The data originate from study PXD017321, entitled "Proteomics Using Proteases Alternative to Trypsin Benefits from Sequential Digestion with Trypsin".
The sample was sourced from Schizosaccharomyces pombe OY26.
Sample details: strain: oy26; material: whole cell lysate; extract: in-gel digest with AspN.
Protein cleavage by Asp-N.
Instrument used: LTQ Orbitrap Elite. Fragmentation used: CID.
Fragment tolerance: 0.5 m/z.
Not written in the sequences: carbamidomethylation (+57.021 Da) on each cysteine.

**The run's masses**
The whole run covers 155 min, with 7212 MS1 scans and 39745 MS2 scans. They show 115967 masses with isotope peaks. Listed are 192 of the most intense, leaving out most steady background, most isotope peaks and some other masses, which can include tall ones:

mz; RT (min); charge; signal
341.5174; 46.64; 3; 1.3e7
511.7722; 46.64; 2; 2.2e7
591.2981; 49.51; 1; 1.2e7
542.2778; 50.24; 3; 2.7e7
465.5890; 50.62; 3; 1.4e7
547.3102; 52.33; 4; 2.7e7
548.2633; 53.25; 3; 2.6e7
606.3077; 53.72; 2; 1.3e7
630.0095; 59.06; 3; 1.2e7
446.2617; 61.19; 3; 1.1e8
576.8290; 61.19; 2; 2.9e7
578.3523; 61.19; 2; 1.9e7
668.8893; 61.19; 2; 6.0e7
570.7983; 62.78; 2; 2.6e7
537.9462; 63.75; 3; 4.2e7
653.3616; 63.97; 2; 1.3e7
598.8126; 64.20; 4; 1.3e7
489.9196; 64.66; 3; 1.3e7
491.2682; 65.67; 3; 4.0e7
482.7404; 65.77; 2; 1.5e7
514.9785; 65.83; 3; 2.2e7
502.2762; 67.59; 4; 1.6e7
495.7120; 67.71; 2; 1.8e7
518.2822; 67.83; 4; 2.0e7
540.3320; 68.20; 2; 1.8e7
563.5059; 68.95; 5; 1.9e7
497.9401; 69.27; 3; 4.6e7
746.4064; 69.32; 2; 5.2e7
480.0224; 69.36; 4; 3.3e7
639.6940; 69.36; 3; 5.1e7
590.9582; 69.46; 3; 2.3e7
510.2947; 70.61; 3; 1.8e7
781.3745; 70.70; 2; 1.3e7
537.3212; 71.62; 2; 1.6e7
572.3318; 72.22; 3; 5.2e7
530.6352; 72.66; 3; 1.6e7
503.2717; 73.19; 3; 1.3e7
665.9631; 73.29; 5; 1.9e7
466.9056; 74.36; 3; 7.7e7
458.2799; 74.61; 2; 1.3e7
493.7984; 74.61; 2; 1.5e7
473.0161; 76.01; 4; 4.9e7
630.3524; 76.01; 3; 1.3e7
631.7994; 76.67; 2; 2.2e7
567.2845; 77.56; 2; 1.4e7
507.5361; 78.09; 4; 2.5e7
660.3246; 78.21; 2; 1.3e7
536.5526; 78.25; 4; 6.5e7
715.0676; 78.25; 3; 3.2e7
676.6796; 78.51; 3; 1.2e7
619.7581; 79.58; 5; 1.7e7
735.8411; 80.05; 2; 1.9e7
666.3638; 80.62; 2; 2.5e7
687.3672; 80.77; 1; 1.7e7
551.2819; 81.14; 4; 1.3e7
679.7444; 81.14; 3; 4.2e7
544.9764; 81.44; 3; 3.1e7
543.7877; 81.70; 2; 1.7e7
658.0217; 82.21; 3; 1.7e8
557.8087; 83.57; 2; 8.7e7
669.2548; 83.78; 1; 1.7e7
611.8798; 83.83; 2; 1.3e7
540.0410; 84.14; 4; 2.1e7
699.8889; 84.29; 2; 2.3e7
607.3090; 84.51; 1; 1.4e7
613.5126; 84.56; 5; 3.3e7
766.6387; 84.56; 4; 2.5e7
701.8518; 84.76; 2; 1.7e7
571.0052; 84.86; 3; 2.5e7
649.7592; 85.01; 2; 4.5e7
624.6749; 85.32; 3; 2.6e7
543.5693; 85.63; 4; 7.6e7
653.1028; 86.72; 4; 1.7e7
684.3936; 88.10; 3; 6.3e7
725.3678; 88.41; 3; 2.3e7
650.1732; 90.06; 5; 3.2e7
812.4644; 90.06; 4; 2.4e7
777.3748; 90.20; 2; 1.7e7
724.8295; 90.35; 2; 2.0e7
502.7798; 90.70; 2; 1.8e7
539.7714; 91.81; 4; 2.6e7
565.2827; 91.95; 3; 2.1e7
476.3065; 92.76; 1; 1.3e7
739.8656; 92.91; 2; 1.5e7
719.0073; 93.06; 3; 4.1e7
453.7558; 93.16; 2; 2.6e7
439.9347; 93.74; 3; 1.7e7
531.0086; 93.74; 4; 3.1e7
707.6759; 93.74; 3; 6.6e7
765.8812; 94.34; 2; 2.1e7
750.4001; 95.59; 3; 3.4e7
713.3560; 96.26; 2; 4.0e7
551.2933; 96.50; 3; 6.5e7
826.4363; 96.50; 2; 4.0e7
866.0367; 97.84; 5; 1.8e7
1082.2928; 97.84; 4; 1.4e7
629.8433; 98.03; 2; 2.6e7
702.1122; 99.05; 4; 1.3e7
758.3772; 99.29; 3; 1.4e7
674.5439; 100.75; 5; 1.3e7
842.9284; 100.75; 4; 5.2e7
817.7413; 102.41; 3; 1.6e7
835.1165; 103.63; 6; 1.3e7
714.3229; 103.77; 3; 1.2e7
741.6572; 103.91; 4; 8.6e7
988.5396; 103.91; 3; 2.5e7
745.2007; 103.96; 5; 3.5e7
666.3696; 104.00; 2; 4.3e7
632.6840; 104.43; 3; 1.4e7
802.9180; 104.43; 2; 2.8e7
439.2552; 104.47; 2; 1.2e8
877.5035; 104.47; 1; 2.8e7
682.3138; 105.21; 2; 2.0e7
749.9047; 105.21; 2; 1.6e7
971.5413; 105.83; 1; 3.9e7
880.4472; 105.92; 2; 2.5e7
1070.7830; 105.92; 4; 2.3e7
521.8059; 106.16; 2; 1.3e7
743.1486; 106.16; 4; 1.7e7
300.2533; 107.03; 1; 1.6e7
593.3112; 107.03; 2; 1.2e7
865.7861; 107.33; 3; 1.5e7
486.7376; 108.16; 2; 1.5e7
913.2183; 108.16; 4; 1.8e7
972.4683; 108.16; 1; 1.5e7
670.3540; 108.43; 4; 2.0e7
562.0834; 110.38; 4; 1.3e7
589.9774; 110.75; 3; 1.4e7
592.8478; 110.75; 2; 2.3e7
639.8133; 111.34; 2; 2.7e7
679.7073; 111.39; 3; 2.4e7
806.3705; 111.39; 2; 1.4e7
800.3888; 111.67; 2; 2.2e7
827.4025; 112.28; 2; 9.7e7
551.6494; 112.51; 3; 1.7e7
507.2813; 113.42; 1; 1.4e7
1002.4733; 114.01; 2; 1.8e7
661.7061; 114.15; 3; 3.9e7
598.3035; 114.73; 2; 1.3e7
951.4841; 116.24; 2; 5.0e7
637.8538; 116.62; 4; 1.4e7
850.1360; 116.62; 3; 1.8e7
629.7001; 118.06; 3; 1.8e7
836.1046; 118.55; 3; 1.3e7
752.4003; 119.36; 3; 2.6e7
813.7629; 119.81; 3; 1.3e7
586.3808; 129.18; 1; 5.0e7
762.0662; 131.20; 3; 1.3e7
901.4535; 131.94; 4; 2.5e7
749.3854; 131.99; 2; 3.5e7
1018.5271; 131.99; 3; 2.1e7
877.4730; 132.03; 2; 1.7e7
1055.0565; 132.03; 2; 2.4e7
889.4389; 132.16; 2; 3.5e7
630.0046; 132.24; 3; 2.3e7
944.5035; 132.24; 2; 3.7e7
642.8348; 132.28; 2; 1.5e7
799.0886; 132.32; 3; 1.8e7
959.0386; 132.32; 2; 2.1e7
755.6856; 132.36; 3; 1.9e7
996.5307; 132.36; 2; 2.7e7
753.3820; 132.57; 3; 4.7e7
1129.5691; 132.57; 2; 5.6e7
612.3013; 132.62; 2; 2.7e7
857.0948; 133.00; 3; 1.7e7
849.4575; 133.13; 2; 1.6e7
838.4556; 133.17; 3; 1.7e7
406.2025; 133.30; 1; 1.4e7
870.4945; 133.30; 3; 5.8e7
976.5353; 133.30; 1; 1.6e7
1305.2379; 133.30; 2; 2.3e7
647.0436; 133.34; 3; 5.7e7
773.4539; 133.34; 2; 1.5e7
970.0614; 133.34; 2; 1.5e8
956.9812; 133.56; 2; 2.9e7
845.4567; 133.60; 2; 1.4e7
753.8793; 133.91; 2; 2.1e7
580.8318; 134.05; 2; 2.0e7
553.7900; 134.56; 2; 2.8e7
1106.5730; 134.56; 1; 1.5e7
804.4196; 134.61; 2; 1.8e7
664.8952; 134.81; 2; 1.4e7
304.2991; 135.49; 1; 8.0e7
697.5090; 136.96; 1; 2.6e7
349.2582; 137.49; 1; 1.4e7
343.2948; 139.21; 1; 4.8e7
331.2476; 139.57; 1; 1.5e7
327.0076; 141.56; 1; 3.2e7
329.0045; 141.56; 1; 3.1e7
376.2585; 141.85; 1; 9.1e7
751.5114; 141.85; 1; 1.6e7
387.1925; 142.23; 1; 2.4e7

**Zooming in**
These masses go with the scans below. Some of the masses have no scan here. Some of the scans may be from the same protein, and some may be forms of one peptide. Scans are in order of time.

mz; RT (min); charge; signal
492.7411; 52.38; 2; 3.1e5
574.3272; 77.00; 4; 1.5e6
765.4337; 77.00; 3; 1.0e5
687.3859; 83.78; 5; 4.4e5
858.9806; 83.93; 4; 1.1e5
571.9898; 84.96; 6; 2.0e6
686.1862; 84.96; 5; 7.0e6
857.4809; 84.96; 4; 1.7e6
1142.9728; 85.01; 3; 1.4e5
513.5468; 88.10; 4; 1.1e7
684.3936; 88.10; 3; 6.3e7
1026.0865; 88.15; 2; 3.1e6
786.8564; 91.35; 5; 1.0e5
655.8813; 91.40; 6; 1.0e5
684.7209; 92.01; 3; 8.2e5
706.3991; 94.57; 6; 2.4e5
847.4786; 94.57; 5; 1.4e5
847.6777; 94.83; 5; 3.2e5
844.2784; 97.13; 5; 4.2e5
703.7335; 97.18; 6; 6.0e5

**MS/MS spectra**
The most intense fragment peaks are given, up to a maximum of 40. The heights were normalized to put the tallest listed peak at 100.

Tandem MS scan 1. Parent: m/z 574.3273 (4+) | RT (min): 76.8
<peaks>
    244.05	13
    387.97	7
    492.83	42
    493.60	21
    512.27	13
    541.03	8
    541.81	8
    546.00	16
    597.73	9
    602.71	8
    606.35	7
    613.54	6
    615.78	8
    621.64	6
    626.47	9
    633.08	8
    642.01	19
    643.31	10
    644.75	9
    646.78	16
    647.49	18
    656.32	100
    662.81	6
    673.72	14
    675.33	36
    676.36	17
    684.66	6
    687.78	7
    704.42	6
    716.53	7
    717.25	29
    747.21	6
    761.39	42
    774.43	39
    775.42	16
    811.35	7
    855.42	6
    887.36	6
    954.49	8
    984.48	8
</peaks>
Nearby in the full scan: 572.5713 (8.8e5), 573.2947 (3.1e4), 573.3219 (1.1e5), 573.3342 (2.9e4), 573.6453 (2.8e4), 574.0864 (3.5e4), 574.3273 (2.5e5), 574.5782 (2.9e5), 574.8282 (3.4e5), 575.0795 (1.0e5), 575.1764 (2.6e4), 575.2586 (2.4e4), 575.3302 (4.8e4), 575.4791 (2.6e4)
Peak labels:
mz,ion
244.05,b2
492.83,y8++
512.27,y4
606.35,b11++
646.78,y17+++ or b12-H2O++
656.32,b12++
675.33,y5
676.36,y5 isotope
761.39,b14++
774.43,y6
775.42,y6 isotope
887.36,y7
984.48,y8
Best hit: DQIVKRELATGVPIVYHLDK
Probability: 99%
Source protein: Phosphoglycerate mutase (gpm1, P36623)

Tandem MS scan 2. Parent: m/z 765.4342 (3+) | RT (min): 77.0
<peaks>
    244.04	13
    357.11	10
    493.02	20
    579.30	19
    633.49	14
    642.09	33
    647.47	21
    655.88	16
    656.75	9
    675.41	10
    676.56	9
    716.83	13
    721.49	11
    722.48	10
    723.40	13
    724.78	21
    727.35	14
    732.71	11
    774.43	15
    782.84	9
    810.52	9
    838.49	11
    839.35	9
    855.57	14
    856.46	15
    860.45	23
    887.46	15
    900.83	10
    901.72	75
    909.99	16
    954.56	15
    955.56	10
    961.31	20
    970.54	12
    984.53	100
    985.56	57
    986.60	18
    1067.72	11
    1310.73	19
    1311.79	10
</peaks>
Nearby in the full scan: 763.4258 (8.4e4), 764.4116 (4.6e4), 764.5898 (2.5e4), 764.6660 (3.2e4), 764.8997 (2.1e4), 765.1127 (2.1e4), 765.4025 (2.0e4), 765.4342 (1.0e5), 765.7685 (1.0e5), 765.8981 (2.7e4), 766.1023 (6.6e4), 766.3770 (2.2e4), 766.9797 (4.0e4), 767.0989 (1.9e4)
The same neutral mass as scan 1, in a different charge state and at about the same time. Shared peaks include that scan's b2, b12++, y5, y6, y7, y8 and y8++.
Peak labels:
mz,ion
244.04,b2
357.11,b3
493.02,y8++
655.88,b12++
675.41,y5
716.83,b19+++
723.40,b6-NH3
727.35,y19+++
774.43,y6
810.52,b15++
856.46,y15++
887.46,y7
954.56,a8
984.53,y8
985.56,y8 isotope
1310.73,b12
1311.79,b12 isotope
Best hit: DQIVKRELATGVPIVYHLDK
Probability: 90%
Source protein: Phosphoglycerate mutase (gpm1, P36623)

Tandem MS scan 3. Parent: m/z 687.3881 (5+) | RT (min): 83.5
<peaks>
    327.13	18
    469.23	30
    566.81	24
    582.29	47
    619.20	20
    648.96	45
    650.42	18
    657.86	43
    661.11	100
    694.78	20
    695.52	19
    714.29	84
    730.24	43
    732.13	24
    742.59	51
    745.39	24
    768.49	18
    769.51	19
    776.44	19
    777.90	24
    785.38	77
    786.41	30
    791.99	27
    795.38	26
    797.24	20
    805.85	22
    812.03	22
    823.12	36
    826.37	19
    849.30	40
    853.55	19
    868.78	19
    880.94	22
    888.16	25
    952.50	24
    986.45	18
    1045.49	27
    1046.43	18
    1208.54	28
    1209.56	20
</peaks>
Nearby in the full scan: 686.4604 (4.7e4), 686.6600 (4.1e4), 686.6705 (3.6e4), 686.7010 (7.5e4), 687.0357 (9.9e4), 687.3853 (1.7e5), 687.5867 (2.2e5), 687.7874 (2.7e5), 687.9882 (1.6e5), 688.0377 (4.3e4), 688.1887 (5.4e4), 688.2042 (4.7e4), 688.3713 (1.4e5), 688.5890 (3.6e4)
Peak labels:
mz,ion
327.13,y3
469.23,y5
582.29,y6
657.86,b17+++
695.52,b18+++ or y7
732.13,y14++
742.59,y21+++
776.44,y8-H2O
785.38,b7
786.41,b7 isotope
849.30,y16++
868.78,b15++
986.45,b17++
1045.49,b9
1046.43,b9 isotope
1208.54,b10
1209.56,b10 isotope
Best hit: DTAERVLPYYKSTIVPHILKGEKVLIAAHGN
Probability: 90%
Source protein: Phosphoglycerate mutase (gpm1, P36623)

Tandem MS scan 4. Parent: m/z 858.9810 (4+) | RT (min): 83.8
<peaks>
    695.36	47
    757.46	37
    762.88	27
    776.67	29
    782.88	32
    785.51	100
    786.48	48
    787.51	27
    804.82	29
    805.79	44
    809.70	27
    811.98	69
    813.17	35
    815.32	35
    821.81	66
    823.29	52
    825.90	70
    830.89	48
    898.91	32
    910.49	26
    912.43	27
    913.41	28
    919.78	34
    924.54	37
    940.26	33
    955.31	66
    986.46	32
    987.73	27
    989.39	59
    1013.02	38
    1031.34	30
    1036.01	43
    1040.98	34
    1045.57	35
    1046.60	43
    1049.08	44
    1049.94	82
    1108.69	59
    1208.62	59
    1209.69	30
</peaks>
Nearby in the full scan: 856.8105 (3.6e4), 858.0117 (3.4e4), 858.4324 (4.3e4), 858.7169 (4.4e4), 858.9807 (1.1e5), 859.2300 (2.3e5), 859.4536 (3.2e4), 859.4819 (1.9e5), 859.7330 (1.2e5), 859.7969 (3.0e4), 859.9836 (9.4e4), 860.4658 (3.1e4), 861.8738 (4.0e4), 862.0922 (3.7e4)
Same neutral mass as scan 3, in a different charge state and at about the same time. Shared peaks include scan 3's b7, b9, b10 and b17++.
Peak labels:
mz,ion
695.36,y7
762.88,b13++
785.51,b7
786.48,b7 isotope
898.91,y17++
955.31,y18++
986.46,b17++
1045.57,b9
1049.08,y20++
1108.69,y11
1208.62,b10
1209.69,b10 isotope
Best hit: DTAERVLPYYKSTIVPHILKGEKVLIAAHGN
Probability: 90%
Source protein: Phosphoglycerate mutase (gpm1, P36623)

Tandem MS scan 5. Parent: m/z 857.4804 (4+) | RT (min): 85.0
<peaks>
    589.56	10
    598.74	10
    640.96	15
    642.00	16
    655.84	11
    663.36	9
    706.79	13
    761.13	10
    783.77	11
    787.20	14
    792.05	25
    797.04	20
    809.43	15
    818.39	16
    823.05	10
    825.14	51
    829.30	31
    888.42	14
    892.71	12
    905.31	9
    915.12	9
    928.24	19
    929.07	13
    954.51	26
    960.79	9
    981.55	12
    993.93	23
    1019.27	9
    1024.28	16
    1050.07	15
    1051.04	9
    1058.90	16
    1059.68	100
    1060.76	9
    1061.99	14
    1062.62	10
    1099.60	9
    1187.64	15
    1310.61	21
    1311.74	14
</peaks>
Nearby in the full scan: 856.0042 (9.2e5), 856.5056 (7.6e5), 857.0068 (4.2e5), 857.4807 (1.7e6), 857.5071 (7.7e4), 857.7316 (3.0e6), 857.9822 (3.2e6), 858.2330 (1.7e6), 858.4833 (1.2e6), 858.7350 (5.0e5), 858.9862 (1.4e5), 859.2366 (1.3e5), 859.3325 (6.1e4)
Peak labels:
mz,ion
655.84,b12++
761.13,b14++
823.05,y14++
954.51,y16++ or a8
960.79,b17++
1099.60,b29+++ or y19-H2O++
1310.61,b12
1311.74,b12 isotope
Best hit: DQIVKRELATGVPIVYHLDKDGKYVSKELI
Probability: 90%
Source protein: Phosphoglycerate mutase (gpm1, P36623)

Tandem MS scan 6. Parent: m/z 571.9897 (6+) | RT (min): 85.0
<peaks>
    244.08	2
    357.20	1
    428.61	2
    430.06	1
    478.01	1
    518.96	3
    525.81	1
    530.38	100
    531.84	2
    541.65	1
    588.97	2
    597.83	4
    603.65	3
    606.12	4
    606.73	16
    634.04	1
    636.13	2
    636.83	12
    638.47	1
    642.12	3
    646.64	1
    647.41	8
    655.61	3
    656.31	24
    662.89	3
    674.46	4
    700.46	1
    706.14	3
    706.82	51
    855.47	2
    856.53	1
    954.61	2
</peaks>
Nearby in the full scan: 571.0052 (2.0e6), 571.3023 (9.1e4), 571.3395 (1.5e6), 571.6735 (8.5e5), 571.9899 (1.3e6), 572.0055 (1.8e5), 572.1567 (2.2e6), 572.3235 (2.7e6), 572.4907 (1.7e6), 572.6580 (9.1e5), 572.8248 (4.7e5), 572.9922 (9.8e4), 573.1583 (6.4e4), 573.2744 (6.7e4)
Peak labels:
mz,ion
518.96,y9++
603.65,y15+++
606.73,b11++
636.83,y16+++
656.31,b12++
706.82,y18+++
Best hit: DQIVKRELATGVPIVYHLDKDGKYVSKELI
Probability: 90%
Source protein: Phosphoglycerate mutase (gpm1, P36623)

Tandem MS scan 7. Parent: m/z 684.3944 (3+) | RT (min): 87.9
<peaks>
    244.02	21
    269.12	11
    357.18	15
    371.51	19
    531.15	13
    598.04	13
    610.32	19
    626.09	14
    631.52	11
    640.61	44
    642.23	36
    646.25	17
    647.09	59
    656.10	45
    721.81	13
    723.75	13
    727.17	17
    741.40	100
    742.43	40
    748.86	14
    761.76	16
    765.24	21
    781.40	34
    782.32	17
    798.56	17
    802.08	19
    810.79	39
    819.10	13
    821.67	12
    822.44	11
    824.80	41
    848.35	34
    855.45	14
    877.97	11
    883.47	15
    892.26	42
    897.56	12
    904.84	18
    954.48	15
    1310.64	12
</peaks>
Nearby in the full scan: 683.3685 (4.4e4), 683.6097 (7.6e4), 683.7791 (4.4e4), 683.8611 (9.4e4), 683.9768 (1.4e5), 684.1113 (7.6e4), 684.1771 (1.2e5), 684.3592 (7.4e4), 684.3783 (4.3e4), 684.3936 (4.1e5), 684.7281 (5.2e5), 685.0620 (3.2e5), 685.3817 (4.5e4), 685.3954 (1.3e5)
Against scan 1, this peptide measures about 243.12 Da lighter. Recurring here: scan 1's b2 and b12++. Shifted by that mass, divided by the ion's charge: that scan's y4 to 269.12 (y2 here), y6 to 531.15 (y4 here), y8 to 741.40 (y6 here), y8++ to 371.51 (y6++ here).
Peak labels:
mz,ion
244.02,b2
269.12,y2
357.18,b3
371.51,y6++
531.15,y4
646.25,y17+++
647.09,b12-H2O++
656.10,b12++
741.40,y6
742.43,y6 isotope
798.56,y14++
810.79,b15++
848.35,y15++
883.47,b16-NH3++ or b16-H2O++
892.26,b16++
897.56,y8
904.84,y16++
954.48,a8
1310.64,b12
Best hit: DQIVKRELATGVPIVYHL
Probability: 90%
Source protein: Phosphoglycerate mutase (gpm1, P36623)

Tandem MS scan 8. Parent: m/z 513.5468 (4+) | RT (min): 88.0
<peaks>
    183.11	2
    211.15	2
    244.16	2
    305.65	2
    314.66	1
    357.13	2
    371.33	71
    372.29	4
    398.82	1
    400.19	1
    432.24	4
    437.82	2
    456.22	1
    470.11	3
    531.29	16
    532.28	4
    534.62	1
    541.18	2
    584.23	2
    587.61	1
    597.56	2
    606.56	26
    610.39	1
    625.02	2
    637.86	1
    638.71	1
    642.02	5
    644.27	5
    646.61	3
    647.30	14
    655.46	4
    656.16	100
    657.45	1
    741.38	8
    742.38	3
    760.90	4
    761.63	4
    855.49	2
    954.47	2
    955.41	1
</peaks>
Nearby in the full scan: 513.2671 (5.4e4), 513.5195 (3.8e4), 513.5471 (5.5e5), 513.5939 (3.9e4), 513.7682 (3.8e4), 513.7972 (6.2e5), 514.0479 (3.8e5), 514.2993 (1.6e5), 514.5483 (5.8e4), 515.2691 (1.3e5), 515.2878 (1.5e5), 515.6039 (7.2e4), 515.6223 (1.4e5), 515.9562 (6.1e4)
Compared with scan 1, this peptide measures about 243.12 Da lighter. Shared peaks include scan 1's b11++ and b14++. Shifted by that mass: scan 1's y5 to 432.24 (y3 here), y6 to 531.29 (y4 here), y7 to 644.27 (y5 here), y8 to 741.38 (y6 here).
Peak labels:
mz,ion
432.24,y3
470.11,b13+++
531.29,y4
532.28,y4 isotope
606.56,b11++
644.27,y5
656.16,b12++ or y12++
741.38,y6
742.38,y6 isotope
760.90,b14++
Best hit: DQIVKRELATGVPIVYHL
Probability: 99%
Source protein: Phosphoglycerate mutase (gpm1, P36623)

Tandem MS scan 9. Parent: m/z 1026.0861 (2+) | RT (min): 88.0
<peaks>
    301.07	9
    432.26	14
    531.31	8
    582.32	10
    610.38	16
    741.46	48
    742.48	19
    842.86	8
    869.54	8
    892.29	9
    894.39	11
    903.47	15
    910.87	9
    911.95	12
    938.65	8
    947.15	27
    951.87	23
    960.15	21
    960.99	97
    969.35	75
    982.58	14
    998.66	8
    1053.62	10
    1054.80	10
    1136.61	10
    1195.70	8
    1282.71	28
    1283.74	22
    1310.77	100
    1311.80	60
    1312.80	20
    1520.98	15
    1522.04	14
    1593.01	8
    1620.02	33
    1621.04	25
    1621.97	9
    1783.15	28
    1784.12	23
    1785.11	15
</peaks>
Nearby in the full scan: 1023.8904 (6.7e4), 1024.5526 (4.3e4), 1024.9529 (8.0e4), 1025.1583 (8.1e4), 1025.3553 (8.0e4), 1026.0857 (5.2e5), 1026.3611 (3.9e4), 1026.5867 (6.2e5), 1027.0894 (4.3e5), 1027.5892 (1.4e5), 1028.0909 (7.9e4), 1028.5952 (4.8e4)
Same neutral mass as scan 8, in a different charge state and at about the same time. Recurring here: that scan's y3, y4 and y6.
Peak labels:
mz,ion
432.26,y3
531.31,y4
741.46,y6
742.48,y6 isotope
869.54,b7
892.29,b16++
960.99,b17++
982.58,b8
998.66,y9
1053.62,b9
1136.61,b10-H2O
1310.77,b12
1311.80,y12
1312.80,y12 isotope
1520.98,b14
1522.04,b14 isotope
1620.02,b15
1621.04,b15 isotope
1783.15,b16
1784.12,b16 isotope
Best hit: DQIVKRELATGVPIVYHL
Probability: 99%
Source protein: Phosphoglycerate mutase (gpm1, P36623)

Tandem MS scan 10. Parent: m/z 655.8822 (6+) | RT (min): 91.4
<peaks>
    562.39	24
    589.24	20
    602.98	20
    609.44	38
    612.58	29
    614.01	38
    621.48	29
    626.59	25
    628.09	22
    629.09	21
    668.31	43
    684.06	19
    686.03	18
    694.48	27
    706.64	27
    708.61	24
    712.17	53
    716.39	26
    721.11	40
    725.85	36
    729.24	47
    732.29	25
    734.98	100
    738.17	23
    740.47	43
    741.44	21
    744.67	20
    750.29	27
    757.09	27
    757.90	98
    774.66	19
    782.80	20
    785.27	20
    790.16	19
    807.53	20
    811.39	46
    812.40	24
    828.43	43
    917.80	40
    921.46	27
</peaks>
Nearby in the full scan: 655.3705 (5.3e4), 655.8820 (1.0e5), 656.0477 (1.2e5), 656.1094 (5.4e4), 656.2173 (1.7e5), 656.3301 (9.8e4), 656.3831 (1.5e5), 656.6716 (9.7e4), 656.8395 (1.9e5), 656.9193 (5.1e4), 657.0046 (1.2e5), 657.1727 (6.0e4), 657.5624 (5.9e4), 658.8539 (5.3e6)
Peak labels:
mz,ion
684.06,y13++
712.17,y20+++
716.39,y6
740.47,y14++ or b6-H2O
921.46,b7
Best hit: ERVLPYYKSTIVPHILKGEKVLIAAHGNSLRALIM
Probability: 90%
Source protein: Phosphoglycerate mutase (gpm1, P36623)

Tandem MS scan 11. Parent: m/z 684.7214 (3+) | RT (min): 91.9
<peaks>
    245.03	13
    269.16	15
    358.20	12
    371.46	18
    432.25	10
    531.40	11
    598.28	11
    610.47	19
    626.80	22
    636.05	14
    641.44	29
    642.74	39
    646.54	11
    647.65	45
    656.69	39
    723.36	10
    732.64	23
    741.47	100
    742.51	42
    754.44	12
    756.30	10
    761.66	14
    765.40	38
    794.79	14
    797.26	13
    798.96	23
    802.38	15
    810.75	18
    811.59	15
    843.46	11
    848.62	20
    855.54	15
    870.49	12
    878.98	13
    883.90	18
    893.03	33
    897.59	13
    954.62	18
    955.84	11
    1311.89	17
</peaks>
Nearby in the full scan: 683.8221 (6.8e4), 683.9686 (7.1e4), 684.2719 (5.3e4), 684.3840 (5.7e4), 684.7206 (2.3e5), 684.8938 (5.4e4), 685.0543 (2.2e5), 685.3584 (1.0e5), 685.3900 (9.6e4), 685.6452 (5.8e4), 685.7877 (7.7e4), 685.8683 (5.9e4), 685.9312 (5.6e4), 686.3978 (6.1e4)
Compared with scan 7, the neutral mass is about 0.98 Da heavier. The peaks in common include scan 7's y2, y4, y8, y14++ and y17+++.
Peak labels:
mz,ion
245.03,b2
269.16,y2
358.20,b3
371.46,b6++ or y6++
432.25,y3
531.40,y4
646.54,y17+++
647.65,b12-H2O++ or y12-H2O++
656.69,y12++ or b12++
723.36,b6-H2O or y6-H2O
741.47,y6 or b6
761.66,b14++
798.96,y14++
870.49,b7
897.59,y8
1311.89,y12 or b12
Best hit: DQ(deam)IVKRELATGVPIVYHL
Probability: 60%
Lower-ranked matches: DQIVKR(cit)ELATGVPIVYHL (30%)
Source protein: Phosphoglycerate mutase (gpm1, P36623)

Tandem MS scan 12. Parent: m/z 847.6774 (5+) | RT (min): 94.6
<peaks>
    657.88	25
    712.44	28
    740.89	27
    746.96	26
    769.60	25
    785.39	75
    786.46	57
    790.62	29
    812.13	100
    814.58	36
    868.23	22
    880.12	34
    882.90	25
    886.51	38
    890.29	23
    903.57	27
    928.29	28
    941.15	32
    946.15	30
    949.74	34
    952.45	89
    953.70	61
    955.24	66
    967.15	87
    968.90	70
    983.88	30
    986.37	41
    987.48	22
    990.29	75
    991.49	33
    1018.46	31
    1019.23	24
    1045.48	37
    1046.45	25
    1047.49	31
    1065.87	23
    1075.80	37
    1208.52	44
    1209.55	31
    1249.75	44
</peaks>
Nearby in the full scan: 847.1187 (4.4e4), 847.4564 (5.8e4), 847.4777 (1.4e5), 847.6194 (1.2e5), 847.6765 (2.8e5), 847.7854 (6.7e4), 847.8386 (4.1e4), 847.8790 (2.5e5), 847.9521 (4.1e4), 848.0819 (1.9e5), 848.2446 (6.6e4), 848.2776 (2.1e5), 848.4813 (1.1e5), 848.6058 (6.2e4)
Peak labels:
mz,ion
712.44,b12++
785.39,b7
990.29,y9
991.49,y9 isotope
1045.48,b9
1046.45,b9 isotope
1075.80,y20++
1208.52,b10
1209.55,b10 isotope
Best hit: DTAERVLPYYKSTIVPHILKGEKVLIAAHGNSLRALIM(ox) via the M+1 peak
Probability: 80%
Lower-ranked matches: DTAERVLPYYKSTIVPHILKGEKVLIAAHGN(deam)SLRALIM(ox) (5%)
Source protein: Phosphoglycerate mutase (gpm1, P36623)

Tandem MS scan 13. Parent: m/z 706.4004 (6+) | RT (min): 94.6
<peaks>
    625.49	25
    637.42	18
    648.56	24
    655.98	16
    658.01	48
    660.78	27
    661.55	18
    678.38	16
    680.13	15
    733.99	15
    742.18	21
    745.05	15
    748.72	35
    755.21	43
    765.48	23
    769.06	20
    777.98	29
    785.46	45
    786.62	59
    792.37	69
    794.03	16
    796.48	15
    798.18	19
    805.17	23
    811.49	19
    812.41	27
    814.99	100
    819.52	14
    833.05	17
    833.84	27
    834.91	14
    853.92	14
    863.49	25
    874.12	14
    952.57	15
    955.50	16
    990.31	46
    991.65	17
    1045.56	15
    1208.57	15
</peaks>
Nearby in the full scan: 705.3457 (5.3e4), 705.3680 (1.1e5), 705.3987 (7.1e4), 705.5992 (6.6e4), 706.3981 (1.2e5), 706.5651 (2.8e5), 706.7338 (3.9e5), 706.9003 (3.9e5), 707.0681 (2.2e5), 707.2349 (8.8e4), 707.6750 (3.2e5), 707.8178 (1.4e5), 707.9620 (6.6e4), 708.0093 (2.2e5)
Compared with scan 3, this peptide measures about 800.45 Da heavier. Shared peaks include that scan's b7, b9 and b10.
Peak labels:
mz,ion
748.72,y14++
755.21,y21+++
785.46,b7
798.18,y15++
819.52,y7
990.31,y9
1045.56,b9
1208.57,b10
Best hit: DTAERVLPYYKSTIVPHILKGEKVLIAAHGNSLRALIM(ox)
Probability: 90%
Source protein: Phosphoglycerate mutase (gpm1, P36623)

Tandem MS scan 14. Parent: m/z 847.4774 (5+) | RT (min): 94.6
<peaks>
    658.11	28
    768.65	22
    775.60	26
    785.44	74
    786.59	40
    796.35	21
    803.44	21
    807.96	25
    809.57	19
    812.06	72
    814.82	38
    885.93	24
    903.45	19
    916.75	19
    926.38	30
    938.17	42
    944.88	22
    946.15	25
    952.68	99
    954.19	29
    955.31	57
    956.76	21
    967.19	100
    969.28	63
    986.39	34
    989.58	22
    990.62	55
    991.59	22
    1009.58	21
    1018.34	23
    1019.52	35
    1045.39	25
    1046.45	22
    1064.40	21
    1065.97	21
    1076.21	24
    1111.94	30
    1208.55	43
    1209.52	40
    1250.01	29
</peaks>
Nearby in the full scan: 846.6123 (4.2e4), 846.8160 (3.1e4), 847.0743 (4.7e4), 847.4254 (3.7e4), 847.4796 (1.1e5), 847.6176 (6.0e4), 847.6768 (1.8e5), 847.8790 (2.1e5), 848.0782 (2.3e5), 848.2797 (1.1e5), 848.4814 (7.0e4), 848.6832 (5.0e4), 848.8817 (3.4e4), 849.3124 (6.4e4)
Same neutral mass as scan 13, at another charge and at about the same time. Shared peaks include that scan's b7, b9, b10 and y9.
Peak labels:
mz,ion
785.44,b7
786.59,b7 isotope
955.31,y18++
986.39,b17++
990.62,y9
991.59,y9 isotope
1009.58,y28+++
1019.52,y19++
1045.39,b9
1208.55,b10
1209.52,b10 isotope
Best hit: DTAERVLPYYKSTIVPHILKGEKVLIAAHGNSLRALIM(ox)
Probability: 60%
Source protein: Phosphoglycerate mutase (gpm1, P36623), if the peptide is right

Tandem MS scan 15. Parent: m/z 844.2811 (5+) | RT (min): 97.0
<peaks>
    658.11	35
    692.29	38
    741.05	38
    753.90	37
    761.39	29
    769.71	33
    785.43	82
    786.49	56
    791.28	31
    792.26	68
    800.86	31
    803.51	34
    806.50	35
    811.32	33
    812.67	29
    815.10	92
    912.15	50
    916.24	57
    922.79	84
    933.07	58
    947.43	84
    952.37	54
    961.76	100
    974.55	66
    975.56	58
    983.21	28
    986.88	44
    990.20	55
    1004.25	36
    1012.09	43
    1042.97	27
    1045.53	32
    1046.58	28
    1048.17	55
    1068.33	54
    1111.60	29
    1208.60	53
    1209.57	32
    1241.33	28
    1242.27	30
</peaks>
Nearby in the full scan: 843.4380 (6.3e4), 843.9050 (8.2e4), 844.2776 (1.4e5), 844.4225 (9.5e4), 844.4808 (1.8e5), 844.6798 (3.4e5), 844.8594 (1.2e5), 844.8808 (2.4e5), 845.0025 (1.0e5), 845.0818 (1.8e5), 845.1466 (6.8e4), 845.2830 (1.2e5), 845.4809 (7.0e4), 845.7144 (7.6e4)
Relative to scan 13, the neutral mass is about 15.99 Da lighter. The peaks in common include that scan's b7, b9 and b10. Shifted by that mass: that scan's y7 to 803.51, y9 to 974.55.
Peak labels:
mz,ion
785.43,b7
803.51,y7
974.55,y9
1004.25,y28+++
1042.97,b18++
1045.53,b9
1111.60,y10
1208.60,b10
1209.57,b10 isotope
1241.33,y23++
Best hit: DTAERVLPYYKSTIVPHILKGEKVLIAAHGNSLRALIM
Probability: 90%
Source protein: Phosphoglycerate mutase (gpm1, P36623)

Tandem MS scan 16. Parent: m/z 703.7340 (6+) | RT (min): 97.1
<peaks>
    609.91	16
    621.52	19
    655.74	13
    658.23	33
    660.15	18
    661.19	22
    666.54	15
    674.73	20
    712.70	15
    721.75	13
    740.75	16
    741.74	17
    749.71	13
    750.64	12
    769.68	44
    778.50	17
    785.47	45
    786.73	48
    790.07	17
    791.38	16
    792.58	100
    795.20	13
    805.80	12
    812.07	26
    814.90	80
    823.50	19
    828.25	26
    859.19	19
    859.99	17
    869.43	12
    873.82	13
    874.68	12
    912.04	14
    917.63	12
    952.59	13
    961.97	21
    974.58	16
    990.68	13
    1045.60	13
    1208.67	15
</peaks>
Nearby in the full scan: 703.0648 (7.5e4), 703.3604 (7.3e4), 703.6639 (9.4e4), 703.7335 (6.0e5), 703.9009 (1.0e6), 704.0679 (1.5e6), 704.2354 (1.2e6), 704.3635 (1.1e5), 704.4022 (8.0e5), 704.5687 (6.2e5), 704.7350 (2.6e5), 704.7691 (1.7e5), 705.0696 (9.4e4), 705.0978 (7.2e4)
Same neutral mass as scan 15, at another charge and at about the same time. Shared peaks include scan 15's b7, b9, b10 and y9.
Peak labels:
mz,ion
785.47,b7
917.63,y8 or b16++
974.58,y9
1045.60,b9
1208.67,b10
Best hit: DTAERVLPYYKSTIVPHILKGEKVLIAAHGNSLRALIM
Probability: 90%
Source protein: Phosphoglycerate mutase (gpm1, P36623)

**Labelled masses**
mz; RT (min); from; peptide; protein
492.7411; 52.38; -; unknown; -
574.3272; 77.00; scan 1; DQIVKRELATGVPIVYHLDK; gpm1
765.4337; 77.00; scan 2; DQIVKRELATGVPIVYHLDK; gpm1
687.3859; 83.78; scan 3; DTAERVLPYYKSTIVPHILKGEKVLIAAHGN; gpm1
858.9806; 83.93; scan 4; DTAERVLPYYKSTIVPHILKGEKVLIAAHGN; gpm1
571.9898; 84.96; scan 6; DQIVKRELATGVPIVYHLDKDGKYVSKELI; gpm1
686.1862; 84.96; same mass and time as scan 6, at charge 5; DQIVKRELATGVPIVYHLDKDGKYVSKELI; gpm1
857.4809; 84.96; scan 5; DQIVKRELATGVPIVYHLDKDGKYVSKELI; gpm1
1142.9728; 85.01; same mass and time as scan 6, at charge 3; DQIVKRELATGVPIVYHLDKDGKYVSKELI; gpm1
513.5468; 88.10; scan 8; DQIVKRELATGVPIVYHL; gpm1
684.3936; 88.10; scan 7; DQIVKRELATGVPIVYHL; gpm1
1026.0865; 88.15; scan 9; DQIVKRELATGVPIVYHL; gpm1
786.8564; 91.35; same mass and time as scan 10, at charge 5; ERVLPYYKSTIVPHILKGEKVLIAAHGNSLRALIM; gpm1
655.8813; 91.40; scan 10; ERVLPYYKSTIVPHILKGEKVLIAAHGNSLRALIM; gpm1
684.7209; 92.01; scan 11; DQ(deam)IVKRELATGVPIVYHL (site uncertain); gpm1
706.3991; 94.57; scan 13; DTAERVLPYYKSTIVPHILKGEKVLIAAHGNSLRALIM(ox); gpm1
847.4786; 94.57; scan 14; DTAERVLPYYKSTIVPHILKGEKVLIAAHGNSLRALIM(ox) (uncertain); gpm1, if the peptide is right
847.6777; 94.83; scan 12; DTAERVLPYYKSTIVPHILKGEKVLIAAHGNSLRALIM(ox) via the M+1 peak (uncertain); gpm1
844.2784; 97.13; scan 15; DTAERVLPYYKSTIVPHILKGEKVLIAAHGNSLRALIM; gpm1
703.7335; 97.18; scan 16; DTAERVLPYYKSTIVPHILKGEKVLIAAHGNSLRALIM; gpm1

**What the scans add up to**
- Scans 1, 2, 3, 4, 5, 6, 7, 8, 9, 10, 11, 12, 13, 15 and 16: 6 peptides of Phosphoglycerate mutase (gpm1, P36623). These scans cover residues 135-172 and 180-209 of its 211 residues. Scan 14 may belong here too.